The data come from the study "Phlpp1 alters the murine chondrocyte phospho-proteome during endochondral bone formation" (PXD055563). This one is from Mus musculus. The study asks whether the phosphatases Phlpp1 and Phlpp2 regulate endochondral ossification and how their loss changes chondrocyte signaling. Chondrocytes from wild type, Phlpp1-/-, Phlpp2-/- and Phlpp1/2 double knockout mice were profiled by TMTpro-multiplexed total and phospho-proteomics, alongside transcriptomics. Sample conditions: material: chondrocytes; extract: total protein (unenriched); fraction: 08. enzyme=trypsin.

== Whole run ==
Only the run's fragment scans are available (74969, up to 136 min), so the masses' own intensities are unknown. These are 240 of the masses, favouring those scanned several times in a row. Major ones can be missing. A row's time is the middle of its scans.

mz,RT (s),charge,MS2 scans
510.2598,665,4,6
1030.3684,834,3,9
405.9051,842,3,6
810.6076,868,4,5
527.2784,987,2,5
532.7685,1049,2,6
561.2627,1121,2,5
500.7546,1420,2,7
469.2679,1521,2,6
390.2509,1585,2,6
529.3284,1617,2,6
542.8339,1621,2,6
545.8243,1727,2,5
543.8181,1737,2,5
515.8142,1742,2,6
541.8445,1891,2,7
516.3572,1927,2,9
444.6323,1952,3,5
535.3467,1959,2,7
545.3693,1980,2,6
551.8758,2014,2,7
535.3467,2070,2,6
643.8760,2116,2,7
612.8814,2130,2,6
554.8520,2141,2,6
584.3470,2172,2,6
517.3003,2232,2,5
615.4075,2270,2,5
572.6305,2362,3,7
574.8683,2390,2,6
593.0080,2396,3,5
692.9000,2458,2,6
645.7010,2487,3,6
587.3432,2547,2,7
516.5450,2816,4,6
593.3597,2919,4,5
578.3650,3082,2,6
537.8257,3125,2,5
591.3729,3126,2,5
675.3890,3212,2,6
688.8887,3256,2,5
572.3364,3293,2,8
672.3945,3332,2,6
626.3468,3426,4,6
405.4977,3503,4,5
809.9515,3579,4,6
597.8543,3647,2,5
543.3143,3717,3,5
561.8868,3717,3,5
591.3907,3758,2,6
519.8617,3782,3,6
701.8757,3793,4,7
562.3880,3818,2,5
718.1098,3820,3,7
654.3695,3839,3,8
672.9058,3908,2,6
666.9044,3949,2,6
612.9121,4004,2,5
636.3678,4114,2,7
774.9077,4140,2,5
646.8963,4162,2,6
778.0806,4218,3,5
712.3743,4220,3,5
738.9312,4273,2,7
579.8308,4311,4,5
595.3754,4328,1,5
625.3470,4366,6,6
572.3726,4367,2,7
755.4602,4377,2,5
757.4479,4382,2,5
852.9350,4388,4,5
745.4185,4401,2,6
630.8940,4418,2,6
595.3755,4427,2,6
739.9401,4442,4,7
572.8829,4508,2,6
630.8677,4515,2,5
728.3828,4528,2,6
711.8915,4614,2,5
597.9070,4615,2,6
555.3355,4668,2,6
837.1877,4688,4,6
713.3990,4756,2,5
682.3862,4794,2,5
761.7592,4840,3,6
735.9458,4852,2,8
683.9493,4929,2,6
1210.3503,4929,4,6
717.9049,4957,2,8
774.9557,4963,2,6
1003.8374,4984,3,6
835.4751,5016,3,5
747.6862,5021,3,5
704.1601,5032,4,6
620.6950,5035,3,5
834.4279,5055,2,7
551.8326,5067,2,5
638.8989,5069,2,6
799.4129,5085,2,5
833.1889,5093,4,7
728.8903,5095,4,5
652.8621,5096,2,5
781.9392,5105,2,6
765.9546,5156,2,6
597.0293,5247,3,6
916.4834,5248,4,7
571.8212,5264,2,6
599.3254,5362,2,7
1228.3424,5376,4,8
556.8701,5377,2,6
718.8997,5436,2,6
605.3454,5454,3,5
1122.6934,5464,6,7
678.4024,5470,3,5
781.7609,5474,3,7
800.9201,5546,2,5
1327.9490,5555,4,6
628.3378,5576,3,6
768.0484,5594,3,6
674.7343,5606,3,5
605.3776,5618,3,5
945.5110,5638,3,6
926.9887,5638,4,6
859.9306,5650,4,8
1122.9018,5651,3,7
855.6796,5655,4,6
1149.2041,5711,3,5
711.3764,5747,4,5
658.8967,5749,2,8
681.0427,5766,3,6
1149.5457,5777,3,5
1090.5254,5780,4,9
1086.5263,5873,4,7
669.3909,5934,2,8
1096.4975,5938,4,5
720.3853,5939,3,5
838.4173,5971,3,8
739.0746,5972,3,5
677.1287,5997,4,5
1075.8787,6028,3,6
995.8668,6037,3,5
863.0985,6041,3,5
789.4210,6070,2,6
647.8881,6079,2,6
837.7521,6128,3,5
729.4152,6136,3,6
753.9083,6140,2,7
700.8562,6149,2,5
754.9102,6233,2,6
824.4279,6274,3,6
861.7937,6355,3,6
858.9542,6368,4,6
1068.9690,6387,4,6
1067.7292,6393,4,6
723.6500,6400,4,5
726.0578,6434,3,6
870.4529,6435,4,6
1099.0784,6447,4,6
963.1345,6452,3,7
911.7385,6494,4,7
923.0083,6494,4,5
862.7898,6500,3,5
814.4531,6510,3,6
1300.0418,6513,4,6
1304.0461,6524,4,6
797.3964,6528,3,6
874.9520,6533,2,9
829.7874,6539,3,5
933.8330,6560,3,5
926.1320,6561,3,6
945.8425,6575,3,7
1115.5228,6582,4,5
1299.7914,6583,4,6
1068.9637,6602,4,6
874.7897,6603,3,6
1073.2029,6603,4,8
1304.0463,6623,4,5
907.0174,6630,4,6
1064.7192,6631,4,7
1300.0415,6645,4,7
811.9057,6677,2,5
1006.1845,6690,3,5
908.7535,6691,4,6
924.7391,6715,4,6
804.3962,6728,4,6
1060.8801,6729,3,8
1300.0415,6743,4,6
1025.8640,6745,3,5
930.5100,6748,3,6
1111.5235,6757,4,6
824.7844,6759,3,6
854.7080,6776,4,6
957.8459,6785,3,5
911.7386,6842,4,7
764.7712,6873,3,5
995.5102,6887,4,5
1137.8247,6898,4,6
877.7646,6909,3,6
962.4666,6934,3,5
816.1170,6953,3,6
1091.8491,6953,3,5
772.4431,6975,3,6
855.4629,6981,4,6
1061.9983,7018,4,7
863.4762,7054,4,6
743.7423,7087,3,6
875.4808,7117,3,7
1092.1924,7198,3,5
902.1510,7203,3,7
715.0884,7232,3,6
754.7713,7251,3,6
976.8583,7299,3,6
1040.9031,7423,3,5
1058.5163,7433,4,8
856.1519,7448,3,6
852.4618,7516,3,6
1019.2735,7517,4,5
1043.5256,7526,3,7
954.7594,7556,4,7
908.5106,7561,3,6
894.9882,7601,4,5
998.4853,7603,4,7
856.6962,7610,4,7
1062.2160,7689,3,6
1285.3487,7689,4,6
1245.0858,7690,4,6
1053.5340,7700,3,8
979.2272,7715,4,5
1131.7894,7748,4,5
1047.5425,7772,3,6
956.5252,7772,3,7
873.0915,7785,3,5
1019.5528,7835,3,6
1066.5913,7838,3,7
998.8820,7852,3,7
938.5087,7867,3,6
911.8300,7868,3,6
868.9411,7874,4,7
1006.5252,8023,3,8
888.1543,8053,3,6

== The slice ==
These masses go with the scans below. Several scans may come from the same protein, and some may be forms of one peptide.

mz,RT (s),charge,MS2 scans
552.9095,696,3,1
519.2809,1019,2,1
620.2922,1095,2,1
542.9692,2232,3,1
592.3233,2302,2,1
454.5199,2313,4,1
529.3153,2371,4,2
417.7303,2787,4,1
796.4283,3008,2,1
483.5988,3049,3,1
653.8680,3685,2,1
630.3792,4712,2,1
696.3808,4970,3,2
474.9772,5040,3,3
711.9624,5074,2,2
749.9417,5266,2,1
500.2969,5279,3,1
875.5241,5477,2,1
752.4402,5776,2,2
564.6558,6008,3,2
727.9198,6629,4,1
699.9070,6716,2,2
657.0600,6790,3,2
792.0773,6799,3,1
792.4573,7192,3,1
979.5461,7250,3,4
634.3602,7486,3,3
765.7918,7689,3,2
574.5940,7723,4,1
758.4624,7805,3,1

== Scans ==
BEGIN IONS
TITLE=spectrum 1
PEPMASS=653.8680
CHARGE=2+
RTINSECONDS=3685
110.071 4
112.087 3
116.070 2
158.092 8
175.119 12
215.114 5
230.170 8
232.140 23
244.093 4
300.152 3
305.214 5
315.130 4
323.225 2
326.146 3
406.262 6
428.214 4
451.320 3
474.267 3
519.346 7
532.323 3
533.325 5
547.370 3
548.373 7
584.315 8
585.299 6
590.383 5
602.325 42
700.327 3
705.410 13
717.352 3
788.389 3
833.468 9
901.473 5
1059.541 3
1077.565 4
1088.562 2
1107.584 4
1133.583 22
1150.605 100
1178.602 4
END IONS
Peak annotations:
y1	175.119
y2	232.140
y4	474.267
y5	602.325
y6	717.352
y7	788.389
y8	901.473
b1	406.262
b2	519.346
b3	590.383
b4	705.410
b5	833.468
y1-NH3	158.092
y2-NH3	215.114
y5-H2O	584.315
y5-NH3	585.299
y6-NH3	700.327
int DQ	244.093
int LAD	300.152
int ADQ	315.130
int LADQ	428.214
imm(R-NH3)	112.087
intact tag	305.214
What it could be:
1) (+304.21)-TLADQLEGR - high
From: Ribosomal oxygenase 2 (Riox2, Q8CD15)

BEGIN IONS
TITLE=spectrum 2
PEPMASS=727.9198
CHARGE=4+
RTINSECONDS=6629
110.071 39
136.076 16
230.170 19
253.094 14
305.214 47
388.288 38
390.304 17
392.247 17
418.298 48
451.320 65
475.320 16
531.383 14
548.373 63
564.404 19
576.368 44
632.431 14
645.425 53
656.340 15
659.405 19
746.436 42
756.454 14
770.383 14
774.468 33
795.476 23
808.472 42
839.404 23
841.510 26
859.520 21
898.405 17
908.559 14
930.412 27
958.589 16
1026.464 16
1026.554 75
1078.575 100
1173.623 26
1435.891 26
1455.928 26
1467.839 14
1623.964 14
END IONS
Peak annotations:
y6	808.472
b1	418.298
b2	475.320
b3	576.368
b5	774.468
b7	1026.554
b8	1173.623
y10-H2O^2	746.436
y12-H2O^2	859.520
b5-H2O	756.454
a1	390.304
a3	548.373
int HD	253.094
imm(H)	110.071
imm(Y)	136.076
intact tag	305.214
What it could be:
1) (+304.21)-IGTPTHDFLLK(+304.21)PGDLLYFPR - fairly high
From: Ribosomal oxygenase 2 (Riox2, Q8CD15)
Further peaks fit a co-eluting peptide: (+304.21)-YGMNC(+57.02)LIQFEDFANR [z=3] - b3 656.340, b4 770.383, y7 898.405, b5 930.412, y8 1026.464

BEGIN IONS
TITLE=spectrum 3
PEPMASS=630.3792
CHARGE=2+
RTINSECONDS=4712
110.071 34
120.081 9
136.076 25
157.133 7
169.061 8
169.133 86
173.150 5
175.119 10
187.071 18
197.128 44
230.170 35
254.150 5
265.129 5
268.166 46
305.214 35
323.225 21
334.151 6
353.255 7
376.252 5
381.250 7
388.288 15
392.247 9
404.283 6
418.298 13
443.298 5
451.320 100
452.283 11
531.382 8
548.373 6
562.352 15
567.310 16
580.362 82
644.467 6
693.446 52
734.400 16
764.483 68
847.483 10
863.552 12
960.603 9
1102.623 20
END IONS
Peak annotations:
y1	451.320
y2	580.362
y3	693.446
y4	764.483
y5	863.552
y6	960.603
b2	187.071
b6	567.310
y2-H2O	562.352
b2-H2O	169.061
int PV-CO	169.133
int PV	197.128
int GLP	268.166
int LPVA	381.250
intact tag	305.214
What it could be:
1) EGLPVALEK(+304.21) - high
From: RNA transcription, translation and transport factor protein (RTRAF, Q9CQE8)

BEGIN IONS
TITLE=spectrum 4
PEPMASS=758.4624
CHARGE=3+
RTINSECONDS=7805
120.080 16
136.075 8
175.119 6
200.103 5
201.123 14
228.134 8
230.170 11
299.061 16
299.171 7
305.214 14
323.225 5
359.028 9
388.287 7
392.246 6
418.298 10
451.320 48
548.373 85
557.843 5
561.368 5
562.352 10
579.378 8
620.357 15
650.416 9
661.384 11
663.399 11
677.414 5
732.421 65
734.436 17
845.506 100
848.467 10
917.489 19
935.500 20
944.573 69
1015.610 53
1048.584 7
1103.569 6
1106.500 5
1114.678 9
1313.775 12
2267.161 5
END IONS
Peak annotations:
y1	451.320
y2	548.373
y3	663.399
y4	734.436
b1	418.298
b3	661.384
b4	732.421
b5	845.506
b6	944.573
b7	1015.610
b8	1114.678
b10	1313.775
int QA	200.103
int VQ	228.134
int AVQ	299.171
intact tag	305.214
What it could be:
1) (+304.21)-INEAIVAVQAIIADPK(+304.21) - high
From: RNA transcription, translation and transport factor protein (RTRAF, Q9CQE8)

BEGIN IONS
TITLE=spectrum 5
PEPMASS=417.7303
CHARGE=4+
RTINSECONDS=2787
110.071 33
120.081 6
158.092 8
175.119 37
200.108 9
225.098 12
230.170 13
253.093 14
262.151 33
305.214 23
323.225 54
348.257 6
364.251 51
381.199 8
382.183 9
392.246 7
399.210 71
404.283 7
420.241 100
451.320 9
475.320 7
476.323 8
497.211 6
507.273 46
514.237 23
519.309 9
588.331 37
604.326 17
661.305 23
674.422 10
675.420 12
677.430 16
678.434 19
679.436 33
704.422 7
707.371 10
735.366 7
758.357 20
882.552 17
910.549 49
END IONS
Peak annotations: no ion series assigned
What it could be: not identified

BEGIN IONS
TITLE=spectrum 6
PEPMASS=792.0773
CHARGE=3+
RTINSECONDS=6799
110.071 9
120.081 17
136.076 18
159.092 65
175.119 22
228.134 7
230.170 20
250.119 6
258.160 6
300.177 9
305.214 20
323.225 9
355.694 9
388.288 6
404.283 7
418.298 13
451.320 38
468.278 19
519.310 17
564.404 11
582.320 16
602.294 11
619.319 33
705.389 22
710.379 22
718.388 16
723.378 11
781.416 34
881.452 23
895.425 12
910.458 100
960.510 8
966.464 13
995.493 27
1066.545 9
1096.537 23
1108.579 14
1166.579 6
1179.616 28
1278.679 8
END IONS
Peak annotations:
y1	175.119
y5	619.319
y6	718.388
y7	881.452
y8	995.493
y9	1108.579
y10	1179.616
y11	1278.679
b1	468.278
b2	582.320
b3	710.379
b4	781.416
b5	910.458
b6	1096.537
y5-NH3	602.294
int LN	228.134
imm(F)	120.081
imm(Y)	136.076
imm(W)	159.092
intact tag	305.214
What it could be:
1) (+304.21)-YNQAEWVALNYVPFAER - high
From: a variant or close relative of Protein MON2 homolog (Mon2, Q80TL7)

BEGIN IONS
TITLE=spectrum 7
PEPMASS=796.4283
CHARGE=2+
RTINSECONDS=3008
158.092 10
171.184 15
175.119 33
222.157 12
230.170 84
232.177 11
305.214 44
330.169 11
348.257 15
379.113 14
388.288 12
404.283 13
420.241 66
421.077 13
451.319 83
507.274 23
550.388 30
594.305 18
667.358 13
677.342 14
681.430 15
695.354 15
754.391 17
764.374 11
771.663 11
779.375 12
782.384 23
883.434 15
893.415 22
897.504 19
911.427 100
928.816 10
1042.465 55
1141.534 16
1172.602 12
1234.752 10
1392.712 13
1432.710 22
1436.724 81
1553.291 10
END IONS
Peak annotations:
y1	451.319
y2	550.388
y3	681.430
y5	897.504
b1	420.241
b2	507.274
b3	594.305
b4	695.354
b5	782.384
b6	911.427
b7	1042.465
b8	1141.534
b4-H2O	677.342
b5-H2O	764.374
b6-H2O	893.415
a4	667.358
a5	754.391
a6	883.434
intact tag	305.214
What it could be:
1) (+304.21)-DSSTSEMVK(+304.21) - high
From: ESF1 homolog (Esf1, Q3V1V3)

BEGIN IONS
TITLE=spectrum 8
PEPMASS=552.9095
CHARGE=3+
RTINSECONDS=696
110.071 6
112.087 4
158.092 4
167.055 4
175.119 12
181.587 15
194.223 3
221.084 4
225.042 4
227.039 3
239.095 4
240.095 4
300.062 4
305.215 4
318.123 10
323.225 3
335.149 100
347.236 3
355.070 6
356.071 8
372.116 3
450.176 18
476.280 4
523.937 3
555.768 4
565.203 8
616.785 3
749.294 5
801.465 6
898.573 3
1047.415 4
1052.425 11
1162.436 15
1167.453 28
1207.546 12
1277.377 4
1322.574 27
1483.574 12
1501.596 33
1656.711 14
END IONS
Peak annotations:
y1	175.119
y2	335.149
y3	450.176
y4	565.203
b2	476.280
b8	1207.546
b9	1322.574
y1-NH3	158.092
y2-NH3	318.123
p	1656.711
imm(R-NH3)	112.087
intact tag	305.215
What it could be:
1) (+304.21)-GNC(+57.02)NRGEN(+0.98)DC(+57.02)R - high
From: Muscleblind-like protein 1 (Mbnl1, Q9JKP5)

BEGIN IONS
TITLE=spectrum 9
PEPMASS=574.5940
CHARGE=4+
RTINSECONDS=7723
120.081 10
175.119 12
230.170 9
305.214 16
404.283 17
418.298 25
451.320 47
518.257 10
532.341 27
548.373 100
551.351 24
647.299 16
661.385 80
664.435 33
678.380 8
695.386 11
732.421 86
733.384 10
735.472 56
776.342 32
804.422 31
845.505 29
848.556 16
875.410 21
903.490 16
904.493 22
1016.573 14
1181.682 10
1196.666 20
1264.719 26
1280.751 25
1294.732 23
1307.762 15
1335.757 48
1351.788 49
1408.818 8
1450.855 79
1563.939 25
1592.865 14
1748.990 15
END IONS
Peak annotations: no ion series assigned
What it could be: unidentified

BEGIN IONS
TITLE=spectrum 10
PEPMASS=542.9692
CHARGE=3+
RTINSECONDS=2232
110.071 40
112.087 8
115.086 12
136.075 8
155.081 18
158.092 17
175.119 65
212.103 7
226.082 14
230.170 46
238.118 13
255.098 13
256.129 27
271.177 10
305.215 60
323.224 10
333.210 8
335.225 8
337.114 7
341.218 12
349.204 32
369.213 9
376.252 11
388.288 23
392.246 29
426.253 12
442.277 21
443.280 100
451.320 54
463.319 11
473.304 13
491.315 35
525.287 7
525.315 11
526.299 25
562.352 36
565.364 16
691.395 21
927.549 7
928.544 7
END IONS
Peak annotations:
y1	451.320
y2	565.364
b1	392.246
b2	491.315
b3	562.352
b4	691.395
b2-H2O	473.304
a2	463.319
intact tag	305.215
What it could be:
1) (+304.21)-SVAENQENK(+304.21) - high
From: Mediator of RNA polymerase II transcription subunit 17 (Med17, Q8VCD5)

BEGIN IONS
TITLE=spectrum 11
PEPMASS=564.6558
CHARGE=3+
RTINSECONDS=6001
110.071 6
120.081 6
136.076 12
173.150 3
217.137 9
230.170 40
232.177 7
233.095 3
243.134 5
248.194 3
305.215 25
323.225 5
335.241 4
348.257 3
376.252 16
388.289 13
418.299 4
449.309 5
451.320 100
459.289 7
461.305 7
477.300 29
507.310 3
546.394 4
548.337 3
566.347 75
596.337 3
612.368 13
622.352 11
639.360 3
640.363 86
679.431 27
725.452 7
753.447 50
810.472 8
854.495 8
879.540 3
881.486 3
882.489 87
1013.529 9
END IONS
Peak annotations:
y1	451.320
y2	566.347
y3	679.431
y4	810.472
b1	376.252
b2	477.300
b3	640.363
b4	753.447
b5	882.489
b6	1013.529
y2-H2O	548.337
b2-H2O	459.289
b3-H2O	622.352
a1	348.257
a2	449.309
a3	612.368
a4	725.452
a5	854.495
int LE	243.134
imm(Y)	136.076
intact tag	305.215
What it could be:
1) (+304.21)-ATYLEMLDK(+304.21) - high
From: Protein MON2 homolog (Mon2, Q80TL7)

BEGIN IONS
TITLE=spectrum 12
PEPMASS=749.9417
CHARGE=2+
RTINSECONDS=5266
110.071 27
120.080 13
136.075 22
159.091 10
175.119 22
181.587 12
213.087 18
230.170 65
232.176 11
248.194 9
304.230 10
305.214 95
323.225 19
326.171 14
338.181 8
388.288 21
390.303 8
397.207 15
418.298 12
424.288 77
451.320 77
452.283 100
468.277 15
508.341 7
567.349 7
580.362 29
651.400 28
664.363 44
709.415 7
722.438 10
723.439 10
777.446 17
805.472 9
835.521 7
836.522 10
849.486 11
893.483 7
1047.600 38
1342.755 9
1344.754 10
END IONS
Peak annotations:
y1	451.320
y2	580.362
y3	651.400
y4	722.438
y5	835.521
y7	1047.600
b1	452.283
b3	664.363
b4	777.446
a1	424.288
int PD	213.087
int PDL	326.171
int PDLA	397.207
imm(F)	120.080
intact tag	305.214
What it could be:
1) (+304.21)-FPDLAAEK(+304.21) - high
From: Coiled-coil domain-containing protein 25 (Ccdc25, Q78PG9)

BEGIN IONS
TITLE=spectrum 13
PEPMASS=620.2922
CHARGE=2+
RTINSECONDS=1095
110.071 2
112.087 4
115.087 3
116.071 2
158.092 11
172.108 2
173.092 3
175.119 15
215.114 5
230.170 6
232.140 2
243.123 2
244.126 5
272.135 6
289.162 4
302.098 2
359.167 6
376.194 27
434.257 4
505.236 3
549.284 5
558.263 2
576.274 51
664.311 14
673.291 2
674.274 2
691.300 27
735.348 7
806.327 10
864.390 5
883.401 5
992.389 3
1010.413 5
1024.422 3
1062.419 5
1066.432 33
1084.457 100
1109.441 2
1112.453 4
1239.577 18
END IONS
Peak annotations:
y1	175.119
y2	232.140
y3	289.162
y4	376.194
y5	505.236
y6	576.274
y7	691.300
y8	806.327
b1	434.257
b2	549.284
b3	664.311
b4	735.348
b5	864.390
y1-NH3	158.092
y2-NH3	215.114
y3-NH3	272.135
y4-NH3	359.167
y6-H2O	558.263
y7-H2O	673.291
y7-NH3	674.274
p	1239.577
int DDA	302.098
imm(R-NH3)	112.087
What it could be:
1) (+304.21)-EDDAESGGR - high
From: Erythrocyte membrane protein band 4.1 like 1 (Epb41l1, E9PV14)

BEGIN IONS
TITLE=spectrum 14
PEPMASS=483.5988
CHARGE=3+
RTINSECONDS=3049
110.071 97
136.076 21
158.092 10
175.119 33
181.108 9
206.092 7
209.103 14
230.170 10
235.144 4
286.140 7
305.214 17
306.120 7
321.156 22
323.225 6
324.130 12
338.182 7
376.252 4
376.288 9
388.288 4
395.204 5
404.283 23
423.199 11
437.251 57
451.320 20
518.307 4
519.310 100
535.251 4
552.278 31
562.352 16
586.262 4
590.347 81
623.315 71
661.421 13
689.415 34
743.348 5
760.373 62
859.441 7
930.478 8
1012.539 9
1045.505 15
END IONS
Peak annotations:
y1	175.119
y2	338.182
y3	437.251
y4	552.278
y5	623.315
y6	760.373
y7	859.441
y8	930.478
y9	1045.505
b1	404.283
b2	519.310
b3	590.347
b4	689.415
b7	1012.539
y1-NH3	158.092
y2-NH3	321.156
y4-NH3	535.251
y6-NH3	743.348
a1	376.288
a3	562.352
a4	661.421
int HA-CO	181.108
int HA	209.103
int DAV	286.140
int HAD	324.130
int DAVH	423.199
imm(H)	110.071
imm(Y)	136.076
intact tag	305.214
What it could be:
1) (+304.21)-VDAVHADVYR - high
From: Condensin complex subunit 2 (Ncaph, Q8C156)

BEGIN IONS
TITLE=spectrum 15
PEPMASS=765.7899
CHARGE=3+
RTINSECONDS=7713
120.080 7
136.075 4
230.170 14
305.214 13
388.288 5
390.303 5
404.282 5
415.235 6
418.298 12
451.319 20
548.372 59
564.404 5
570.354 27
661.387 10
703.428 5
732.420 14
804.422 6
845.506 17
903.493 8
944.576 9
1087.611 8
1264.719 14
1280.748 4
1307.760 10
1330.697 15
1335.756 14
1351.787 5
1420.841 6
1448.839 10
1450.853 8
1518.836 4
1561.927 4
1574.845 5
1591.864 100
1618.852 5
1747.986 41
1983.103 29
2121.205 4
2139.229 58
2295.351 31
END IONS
Peak annotations: no ion series assigned
What it could be: no reliable match

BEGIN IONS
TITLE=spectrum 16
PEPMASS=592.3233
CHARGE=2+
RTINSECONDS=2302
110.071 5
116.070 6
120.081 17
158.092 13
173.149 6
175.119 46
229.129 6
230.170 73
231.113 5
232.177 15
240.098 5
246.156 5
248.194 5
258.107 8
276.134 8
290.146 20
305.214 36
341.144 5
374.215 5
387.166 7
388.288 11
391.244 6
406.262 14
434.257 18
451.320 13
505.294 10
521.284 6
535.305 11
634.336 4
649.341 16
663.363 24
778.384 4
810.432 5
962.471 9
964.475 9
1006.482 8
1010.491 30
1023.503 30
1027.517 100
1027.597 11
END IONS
Peak annotations:
y1	175.119
y2	246.156
y3	374.215
y4	521.284
y5	649.341
y6	778.384
b1	406.262
b2	535.305
b3	663.363
b4	810.432
y1-NH3	158.092
y2-NH3	229.129
imm(F)	120.081
intact tag	305.214
What it could be:
1) (+304.21)-TEQFQAR - high
From: ESF1 homolog (Esf1, Q3V1V3)

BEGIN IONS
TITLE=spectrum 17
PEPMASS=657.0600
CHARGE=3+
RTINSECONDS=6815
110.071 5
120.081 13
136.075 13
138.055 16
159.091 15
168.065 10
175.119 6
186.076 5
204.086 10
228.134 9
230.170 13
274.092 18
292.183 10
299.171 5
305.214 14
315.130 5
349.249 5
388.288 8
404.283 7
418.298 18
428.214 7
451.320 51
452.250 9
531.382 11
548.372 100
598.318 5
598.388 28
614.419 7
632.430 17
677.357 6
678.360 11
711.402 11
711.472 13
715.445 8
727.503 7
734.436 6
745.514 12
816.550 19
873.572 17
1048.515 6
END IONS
Relative to scan 4, this peptide measures about 304.21 Da lighter. Recurring here: scan 4's y1, y2 and y4. Moved by the same mass: that scan's b4 to 428.214, b7 to 711.402.
Peak annotations:
y1	451.320
y2	548.372
y4	734.436
b2	228.134
b4	428.214
b7	711.402
int AVQ	299.171
int NEA	315.130
intact tag	305.214
What it could be:
1) INEAIVAVQAIIADPK(+304.21) - fairly high
From: RNA transcription, translation and transport factor protein (RTRAF, Q9CQE8)

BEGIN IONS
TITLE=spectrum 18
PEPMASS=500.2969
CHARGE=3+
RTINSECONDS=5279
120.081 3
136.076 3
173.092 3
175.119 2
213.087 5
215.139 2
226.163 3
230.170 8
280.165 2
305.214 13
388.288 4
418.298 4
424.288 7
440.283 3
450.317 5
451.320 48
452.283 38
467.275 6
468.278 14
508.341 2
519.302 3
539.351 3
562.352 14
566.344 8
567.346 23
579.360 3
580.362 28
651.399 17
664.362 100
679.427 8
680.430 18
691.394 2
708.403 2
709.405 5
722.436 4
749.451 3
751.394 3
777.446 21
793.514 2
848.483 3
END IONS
Same neutral mass as scan 12, in a different charge state and at about the same time. Shared peaks include that scan's b1, b3, b4, y1, y2, y3 and y4.
Peak annotations:
y1	451.320
y1^2	226.163
y2	580.362
y3	651.399
y4	722.436
b1	452.283
b3	664.362
b4	777.446
b5	848.483
y2-H2O	562.352
a1	424.288
a4	749.451
int PD	213.087
imm(F)	120.081
intact tag	305.214
What it could be:
1) (+304.21)-FPDLAAEK(+304.21) - high
From: Coiled-coil domain-containing protein 25 (Ccdc25, Q78PG9)

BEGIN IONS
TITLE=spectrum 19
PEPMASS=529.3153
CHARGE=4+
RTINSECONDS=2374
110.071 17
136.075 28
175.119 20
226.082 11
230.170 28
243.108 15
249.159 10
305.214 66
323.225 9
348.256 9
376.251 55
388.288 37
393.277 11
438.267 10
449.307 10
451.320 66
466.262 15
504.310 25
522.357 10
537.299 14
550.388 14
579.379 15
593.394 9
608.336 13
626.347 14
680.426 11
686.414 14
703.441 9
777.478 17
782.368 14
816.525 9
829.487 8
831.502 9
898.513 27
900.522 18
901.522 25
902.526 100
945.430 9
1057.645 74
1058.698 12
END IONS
Peak annotations:
y1	451.320
y2	579.379
y3	680.426
y4	777.478
b1	376.251
b2	504.310
a1	348.256
intact tag	305.214
What it could be:
1) (+304.21)-AQQDTGK(+304.21)PTQK(+304.21) - high
From: ESF1 homolog (Esf1, Q3V1V3)

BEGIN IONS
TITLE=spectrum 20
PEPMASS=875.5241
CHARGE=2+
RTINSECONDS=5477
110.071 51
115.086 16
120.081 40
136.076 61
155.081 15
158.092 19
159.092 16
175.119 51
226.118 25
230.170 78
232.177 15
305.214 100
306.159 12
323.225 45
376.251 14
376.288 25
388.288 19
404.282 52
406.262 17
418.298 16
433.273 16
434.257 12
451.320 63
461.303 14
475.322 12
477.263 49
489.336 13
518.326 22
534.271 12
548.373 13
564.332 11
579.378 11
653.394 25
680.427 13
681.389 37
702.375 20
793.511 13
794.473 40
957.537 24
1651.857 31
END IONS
Peak annotations:
y1	451.320
y2	579.378
y3	680.427
y4	793.511
b1	404.282
b2	461.303
b3	518.326
b4	681.389
b5	794.473
b6	957.537
a1	376.288
a4	653.394
imm(Y)	136.076
intact tag	305.214
What it could be:
1) (+304.21)-VGGYLYITQK(+304.21) - high
From: BTB/POZ domain-containing protein KCTD4 (Kctd4, Q9D7X1)

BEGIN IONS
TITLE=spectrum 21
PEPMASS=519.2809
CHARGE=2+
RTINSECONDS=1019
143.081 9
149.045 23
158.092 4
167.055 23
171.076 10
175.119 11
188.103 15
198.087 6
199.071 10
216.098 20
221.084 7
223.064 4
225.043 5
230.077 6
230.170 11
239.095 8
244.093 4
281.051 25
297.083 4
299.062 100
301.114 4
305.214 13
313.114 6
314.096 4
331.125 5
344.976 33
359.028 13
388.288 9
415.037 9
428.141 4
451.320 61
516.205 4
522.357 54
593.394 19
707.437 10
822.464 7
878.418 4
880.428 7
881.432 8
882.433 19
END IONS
Peak annotations:
y1	451.320
y2	522.357
y3	593.394
y4	707.437
y5	822.464
b2	216.098
b3	331.125
b5	516.205
b2-H2O	198.087
b2-NH3	199.071
b3-H2O	313.114
b3-NH3	314.096
b4-NH3	428.141
a2	188.103
int DNA	301.114
intact tag	305.214
What it could be:
1) NTDNAAK(+304.21) - high
From: RNA transcription, translation and transport factor protein (RTRAF, Q9CQE8)

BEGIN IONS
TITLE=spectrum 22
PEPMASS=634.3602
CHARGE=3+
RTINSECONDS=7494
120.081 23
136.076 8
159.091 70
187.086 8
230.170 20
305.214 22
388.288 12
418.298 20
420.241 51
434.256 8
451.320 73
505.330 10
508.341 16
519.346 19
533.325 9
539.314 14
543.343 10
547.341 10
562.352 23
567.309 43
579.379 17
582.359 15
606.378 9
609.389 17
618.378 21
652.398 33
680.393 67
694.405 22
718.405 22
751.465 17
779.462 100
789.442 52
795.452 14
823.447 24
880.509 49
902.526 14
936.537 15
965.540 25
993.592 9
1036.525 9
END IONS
Peak annotations:
y1	451.320
y2	579.379
y3	694.405
y4	823.447
y5	936.537
b1	420.241
b2	567.309
b3	680.393
b4	779.462
b5	965.540
y2-NH3	562.352
a2	539.314
a3	652.398
a4	751.465
imm(F)	120.081
imm(W)	159.091
intact tag	305.214
What it could be:
1) (+304.21)-N(+0.98)FIVWLEDQK(+304.21) - high
From: RNA transcription, translation and transport factor protein (RTRAF, Q9CQE8)

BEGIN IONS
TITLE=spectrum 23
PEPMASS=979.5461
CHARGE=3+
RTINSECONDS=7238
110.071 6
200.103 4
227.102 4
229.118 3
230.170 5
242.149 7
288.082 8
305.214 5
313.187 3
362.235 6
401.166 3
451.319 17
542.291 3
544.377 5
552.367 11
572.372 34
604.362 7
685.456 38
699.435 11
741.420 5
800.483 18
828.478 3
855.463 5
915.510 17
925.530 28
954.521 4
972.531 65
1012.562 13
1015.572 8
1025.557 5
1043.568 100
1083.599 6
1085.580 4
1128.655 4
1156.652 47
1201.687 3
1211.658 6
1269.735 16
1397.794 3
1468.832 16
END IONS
Peak annotations:
y1	451.319
y2	552.367
y3	699.435
y4	828.478
y5	925.530
y6	1012.562
y7	1083.599
y9	1211.658
b1	362.235
b3	572.372
b4	685.456
b5	800.483
b6	915.510
b7	972.531
b8	1043.568
b9	1156.652
b10	1269.735
b11	1397.794
b12	1468.832
b7-H2O	954.521
b8-H2O	1025.557
a3	544.377
a8	1015.572
a9	1128.655
int QA	200.103
int PE	227.102
int LD	229.118
int LQ	242.149
int DDG	288.082
int LQA	313.187
int LDDG	401.166
intact tag	305.214
What it could be:
1) (+304.21)-GPLLDDGALLQAVSAGAASPEFTK(+304.21) - high
From: Protein FAM98A (Fam98a, Q3TJZ6)

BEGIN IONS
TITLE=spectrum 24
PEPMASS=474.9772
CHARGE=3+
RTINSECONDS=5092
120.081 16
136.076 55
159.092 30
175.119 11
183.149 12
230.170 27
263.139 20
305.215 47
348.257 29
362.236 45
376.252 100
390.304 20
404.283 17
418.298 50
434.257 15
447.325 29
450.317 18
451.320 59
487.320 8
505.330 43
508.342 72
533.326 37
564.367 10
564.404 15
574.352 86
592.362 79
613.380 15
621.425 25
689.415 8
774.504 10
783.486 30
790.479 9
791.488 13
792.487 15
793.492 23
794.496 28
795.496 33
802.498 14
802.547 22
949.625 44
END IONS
Peak annotations:
y1	451.320
y2	508.342
y3	621.425
b2	505.330
b3	592.362
b4	689.415
b5	802.498
b2-H2O	487.320
b3-H2O	574.352
a3	564.367
a5	774.504
intact tag	305.215
What it could be:
1) (+304.21)-SLSPIIGK(+304.21) - fairly high
From: Erythrocyte membrane protein band 4.1 like 1 (Epb41l1, E9PV14)

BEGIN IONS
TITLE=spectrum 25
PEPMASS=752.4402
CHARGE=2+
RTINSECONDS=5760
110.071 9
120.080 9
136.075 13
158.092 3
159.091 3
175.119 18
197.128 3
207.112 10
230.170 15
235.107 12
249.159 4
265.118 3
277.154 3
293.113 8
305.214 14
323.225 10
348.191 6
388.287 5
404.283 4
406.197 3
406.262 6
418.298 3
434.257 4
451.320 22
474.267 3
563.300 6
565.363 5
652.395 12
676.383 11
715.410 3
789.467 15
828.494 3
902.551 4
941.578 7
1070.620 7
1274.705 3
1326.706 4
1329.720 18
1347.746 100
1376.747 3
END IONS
Peak annotations:
y1	175.119
y4	474.267
y6	715.410
y7	828.494
y8	941.578
y9	1070.620
b1	434.257
b2	563.300
b3	676.383
b4	789.467
b5	902.551
y1-NH3	158.092
a1	406.262
intact tag	305.214
What it could be:
1) (+304.21)-EELLIQAVER - high
From: ESF1 homolog (Esf1, Q3V1V3)

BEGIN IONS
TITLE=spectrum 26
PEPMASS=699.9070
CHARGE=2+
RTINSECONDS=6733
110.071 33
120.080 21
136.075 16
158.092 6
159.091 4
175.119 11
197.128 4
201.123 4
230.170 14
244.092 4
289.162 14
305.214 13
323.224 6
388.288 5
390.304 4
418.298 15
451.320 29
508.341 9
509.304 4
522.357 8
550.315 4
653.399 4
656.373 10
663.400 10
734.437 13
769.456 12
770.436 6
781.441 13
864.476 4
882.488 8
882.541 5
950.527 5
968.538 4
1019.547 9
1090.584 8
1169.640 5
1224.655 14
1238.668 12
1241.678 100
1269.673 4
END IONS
Peak annotations:
y1	175.119
y3	289.162
b2	509.304
b3	656.373
b4	769.456
b5	882.541
y1-NH3	158.092
imm(F)	120.080
intact tag	305.214
What it could be:
1) (+304.21)-GFFLLVEGGR - high
From: Alkaline phosphatase, tissue-nonspecific isozyme (Alpl, P09242)

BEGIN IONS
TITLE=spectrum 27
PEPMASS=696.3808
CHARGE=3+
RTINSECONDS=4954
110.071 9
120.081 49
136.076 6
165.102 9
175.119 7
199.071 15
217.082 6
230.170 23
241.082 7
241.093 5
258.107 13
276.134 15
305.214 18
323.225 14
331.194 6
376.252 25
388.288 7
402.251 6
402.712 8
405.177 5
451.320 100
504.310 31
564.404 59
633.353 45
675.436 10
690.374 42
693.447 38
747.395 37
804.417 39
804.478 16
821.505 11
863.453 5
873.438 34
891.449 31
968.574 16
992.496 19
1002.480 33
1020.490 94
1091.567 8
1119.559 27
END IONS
Peak annotations:
y1	451.320
y2	564.404
y3	693.447
y4	821.505
y5	968.574
b1	376.252
b2	504.310
b3	633.353
b4	690.374
b5	747.395
b6	804.417
b7	891.449
b8	1020.490
b9	1119.559
y3-H2O	675.436
y4-NH3	804.478
y4-H2O^2	402.251
b7-H2O	873.438
b8-H2O	1002.480
a7	863.453
a8	992.496
a9	1091.567
int SE-H2O	199.071
int SE	217.082
int QE	258.107
int FQ	276.134
int FQE	405.177
imm(F)	120.081
intact tag	305.214
What it could be:
1) (+304.21)-AQEGGGSEVFQELK(+304.21) - high
From: Protein FAM98A (Fam98a, Q3TJZ6)

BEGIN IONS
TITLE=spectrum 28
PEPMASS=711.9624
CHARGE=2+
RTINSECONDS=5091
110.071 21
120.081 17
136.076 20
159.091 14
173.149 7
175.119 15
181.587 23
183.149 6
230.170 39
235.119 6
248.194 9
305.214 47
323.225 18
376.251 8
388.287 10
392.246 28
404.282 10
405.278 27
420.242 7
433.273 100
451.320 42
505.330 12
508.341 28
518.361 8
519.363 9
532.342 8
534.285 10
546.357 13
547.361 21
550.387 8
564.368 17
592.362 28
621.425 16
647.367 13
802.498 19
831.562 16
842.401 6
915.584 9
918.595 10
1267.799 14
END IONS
The same neutral mass as scan 24, at another charge and at about the same time. Recurring here: scan 24's b2, b3, b5, y1, y2 and y3.
Peak annotations:
y1	451.320
y2	508.341
y3	621.425
y5	831.562
y6	918.595
b1	392.246
b2	505.330
b3	592.362
b5	802.498
b6	915.584
a3	564.368
intact tag	305.214
What it could be:
1) (+304.21)-SLSPIIGK(+304.21) - high
From: Erythrocyte membrane protein band 4.1 like 1 (Epb41l1, E9PV14)

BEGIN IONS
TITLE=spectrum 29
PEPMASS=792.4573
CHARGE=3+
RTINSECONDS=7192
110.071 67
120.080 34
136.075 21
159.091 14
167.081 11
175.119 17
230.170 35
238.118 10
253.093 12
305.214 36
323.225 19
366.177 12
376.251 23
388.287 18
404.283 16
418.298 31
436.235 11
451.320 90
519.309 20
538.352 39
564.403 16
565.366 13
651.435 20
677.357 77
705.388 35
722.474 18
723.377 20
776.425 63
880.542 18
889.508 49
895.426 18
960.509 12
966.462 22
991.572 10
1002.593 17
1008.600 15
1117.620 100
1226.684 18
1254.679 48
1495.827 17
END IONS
Peak annotations:
y1	451.320
y2	538.352
y3	651.435
y4	722.474
y6	880.542
y7	1008.600
b1	376.251
b3	677.357
b4	776.425
b5	889.508
b6	1002.593
b7	1117.620
b8	1254.679
b10	1495.827
y7-NH3	991.572
a8	1226.684
int DH	253.093
int LDH	366.177
imm(H)	110.071
imm(W)	159.091
intact tag	305.214
What it could be:
1) (+304.21)-AWDVLLDHIQSAALSK(+304.21) - high
From: Protein MON2 homolog (Mon2, Q80TL7)

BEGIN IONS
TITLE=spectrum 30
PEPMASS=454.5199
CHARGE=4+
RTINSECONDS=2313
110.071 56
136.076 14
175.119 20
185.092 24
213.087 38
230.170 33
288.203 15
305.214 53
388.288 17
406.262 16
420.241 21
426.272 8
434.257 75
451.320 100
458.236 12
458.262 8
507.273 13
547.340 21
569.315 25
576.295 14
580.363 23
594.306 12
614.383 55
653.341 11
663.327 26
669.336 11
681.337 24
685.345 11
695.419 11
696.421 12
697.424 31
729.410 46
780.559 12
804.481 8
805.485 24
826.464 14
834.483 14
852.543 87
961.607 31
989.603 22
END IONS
Peak annotations:
y1	451.320
y2	614.383
y3	729.410
y4	826.464
b2	852.543
b3	989.603
a3	961.607
imm(H)	110.071
imm(Y)	136.076
intact tag	305.214
What it could be:
1) (+304.21)-K(+304.21)DHPDYK(+304.21) - high
From: Transcription factor SOX-9 (Sox9, Q04887) (or a close relative)

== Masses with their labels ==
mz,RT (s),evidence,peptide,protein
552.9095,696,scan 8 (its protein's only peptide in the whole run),(+304.21)-GNC(+57.02)NRGEN(+0.98)DC(+57.02)R,Mbnl1 (rests on one peptide)
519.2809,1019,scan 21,NTDNAAK(+304.21),RTRAF
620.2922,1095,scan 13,(+304.21)-EDDAESGGR,Epb41l1
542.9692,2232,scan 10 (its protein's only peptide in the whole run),(+304.21)-SVAENQENK(+304.21),Med17 (rests on one peptide)
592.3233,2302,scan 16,(+304.21)-TEQFQAR,Esf1
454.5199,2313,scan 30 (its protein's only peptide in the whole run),(+304.21)-K(+304.21)DHPDYK(+304.21),Sox9 (or a close relative) (rests on one peptide)
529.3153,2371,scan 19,(+304.21)-AQQDTGK(+304.21)PTQK(+304.21),Esf1
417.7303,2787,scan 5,no label,-
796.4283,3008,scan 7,(+304.21)-DSSTSEMVK(+304.21),Esf1
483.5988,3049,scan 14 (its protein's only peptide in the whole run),(+304.21)-VDAVHADVYR,Ncaph (rests on one peptide)
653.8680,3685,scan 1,(+304.21)-TLADQLEGR,Riox2
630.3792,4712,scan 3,EGLPVALEK(+304.21),RTRAF
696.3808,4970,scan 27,(+304.21)-AQEGGGSEVFQELK(+304.21),Fam98a
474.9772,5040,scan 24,(+304.21)-SLSPIIGK(+304.21),Epb41l1
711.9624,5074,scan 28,(+304.21)-SLSPIIGK(+304.21),Epb41l1
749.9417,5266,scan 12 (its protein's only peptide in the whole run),(+304.21)-FPDLAAEK(+304.21),Ccdc25 (rests on one peptide)
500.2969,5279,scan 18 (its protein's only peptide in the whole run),(+304.21)-FPDLAAEK(+304.21),Ccdc25 (rests on one peptide)
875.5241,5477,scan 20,(+304.21)-VGGYLYITQK(+304.21),Kctd4
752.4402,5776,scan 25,(+304.21)-EELLIQAVER,Esf1
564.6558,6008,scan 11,(+304.21)-ATYLEMLDK(+304.21),Mon2
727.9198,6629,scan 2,(+304.21)-IGTPTHDFLLK(+304.21)PGDLLYFPR,Riox2
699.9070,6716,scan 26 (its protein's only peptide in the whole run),(+304.21)-GFFLLVEGGR,Alpl (rests on one peptide)
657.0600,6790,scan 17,INEAIVAVQAIIADPK(+304.21),RTRAF
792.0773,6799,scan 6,(+304.21)-YNQAEWVALNYVPFAER,a variant or close relative of Mon2
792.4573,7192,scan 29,(+304.21)-AWDVLLDHIQSAALSK(+304.21),Mon2
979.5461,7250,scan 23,(+304.21)-GPLLDDGALLQAVSAGAASPEFTK(+304.21),Fam98a
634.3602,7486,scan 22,(+304.21)-N(+0.98)FIVWLEDQK(+304.21),RTRAF
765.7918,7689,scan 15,no label,-
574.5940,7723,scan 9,no label,-
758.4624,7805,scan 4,(+304.21)-INEAIVAVQAIIADPK(+304.21),RTRAF

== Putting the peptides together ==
- Scans 1 and 2: 2 peptides of Ribosomal oxygenase 2 (Riox2, Q8CD15). These scans cover residues 217-236 and 314-322 of its 465 residues.
- Scans 3, 4, 17, 21 and 22: 4 peptides of RNA transcription, translation and transport factor protein (RTRAF, Q9CQE8). These scans cover residues 27-36, 109-115, 177-185 and 219-234 of its 244 residues.
- Scans 6, 11 and 29: 3 peptides of Protein MON2 homolog (Mon2, Q80TL7) or of its close relatives.
- Scans 7, 16, 19 and 25: 4 peptides of ESF1 homolog (Esf1, Q3V1V3). These scans cover residues 191-199, 795-815 and 833-839 of its 845 residues.
- Scans 13, 24 and 28: 2 peptides of Erythrocyte membrane protein band 4.1 like 1 (Epb41l1, E9PV14). These scans cover residues 455-463 and 1457-1464 of its 1556 residues.
- Scans 23 and 27: 2 peptides of Protein FAM98A (Fam98a, Q3TJZ6). These scans cover residues 21-44 and 134-147 of its 515 residues.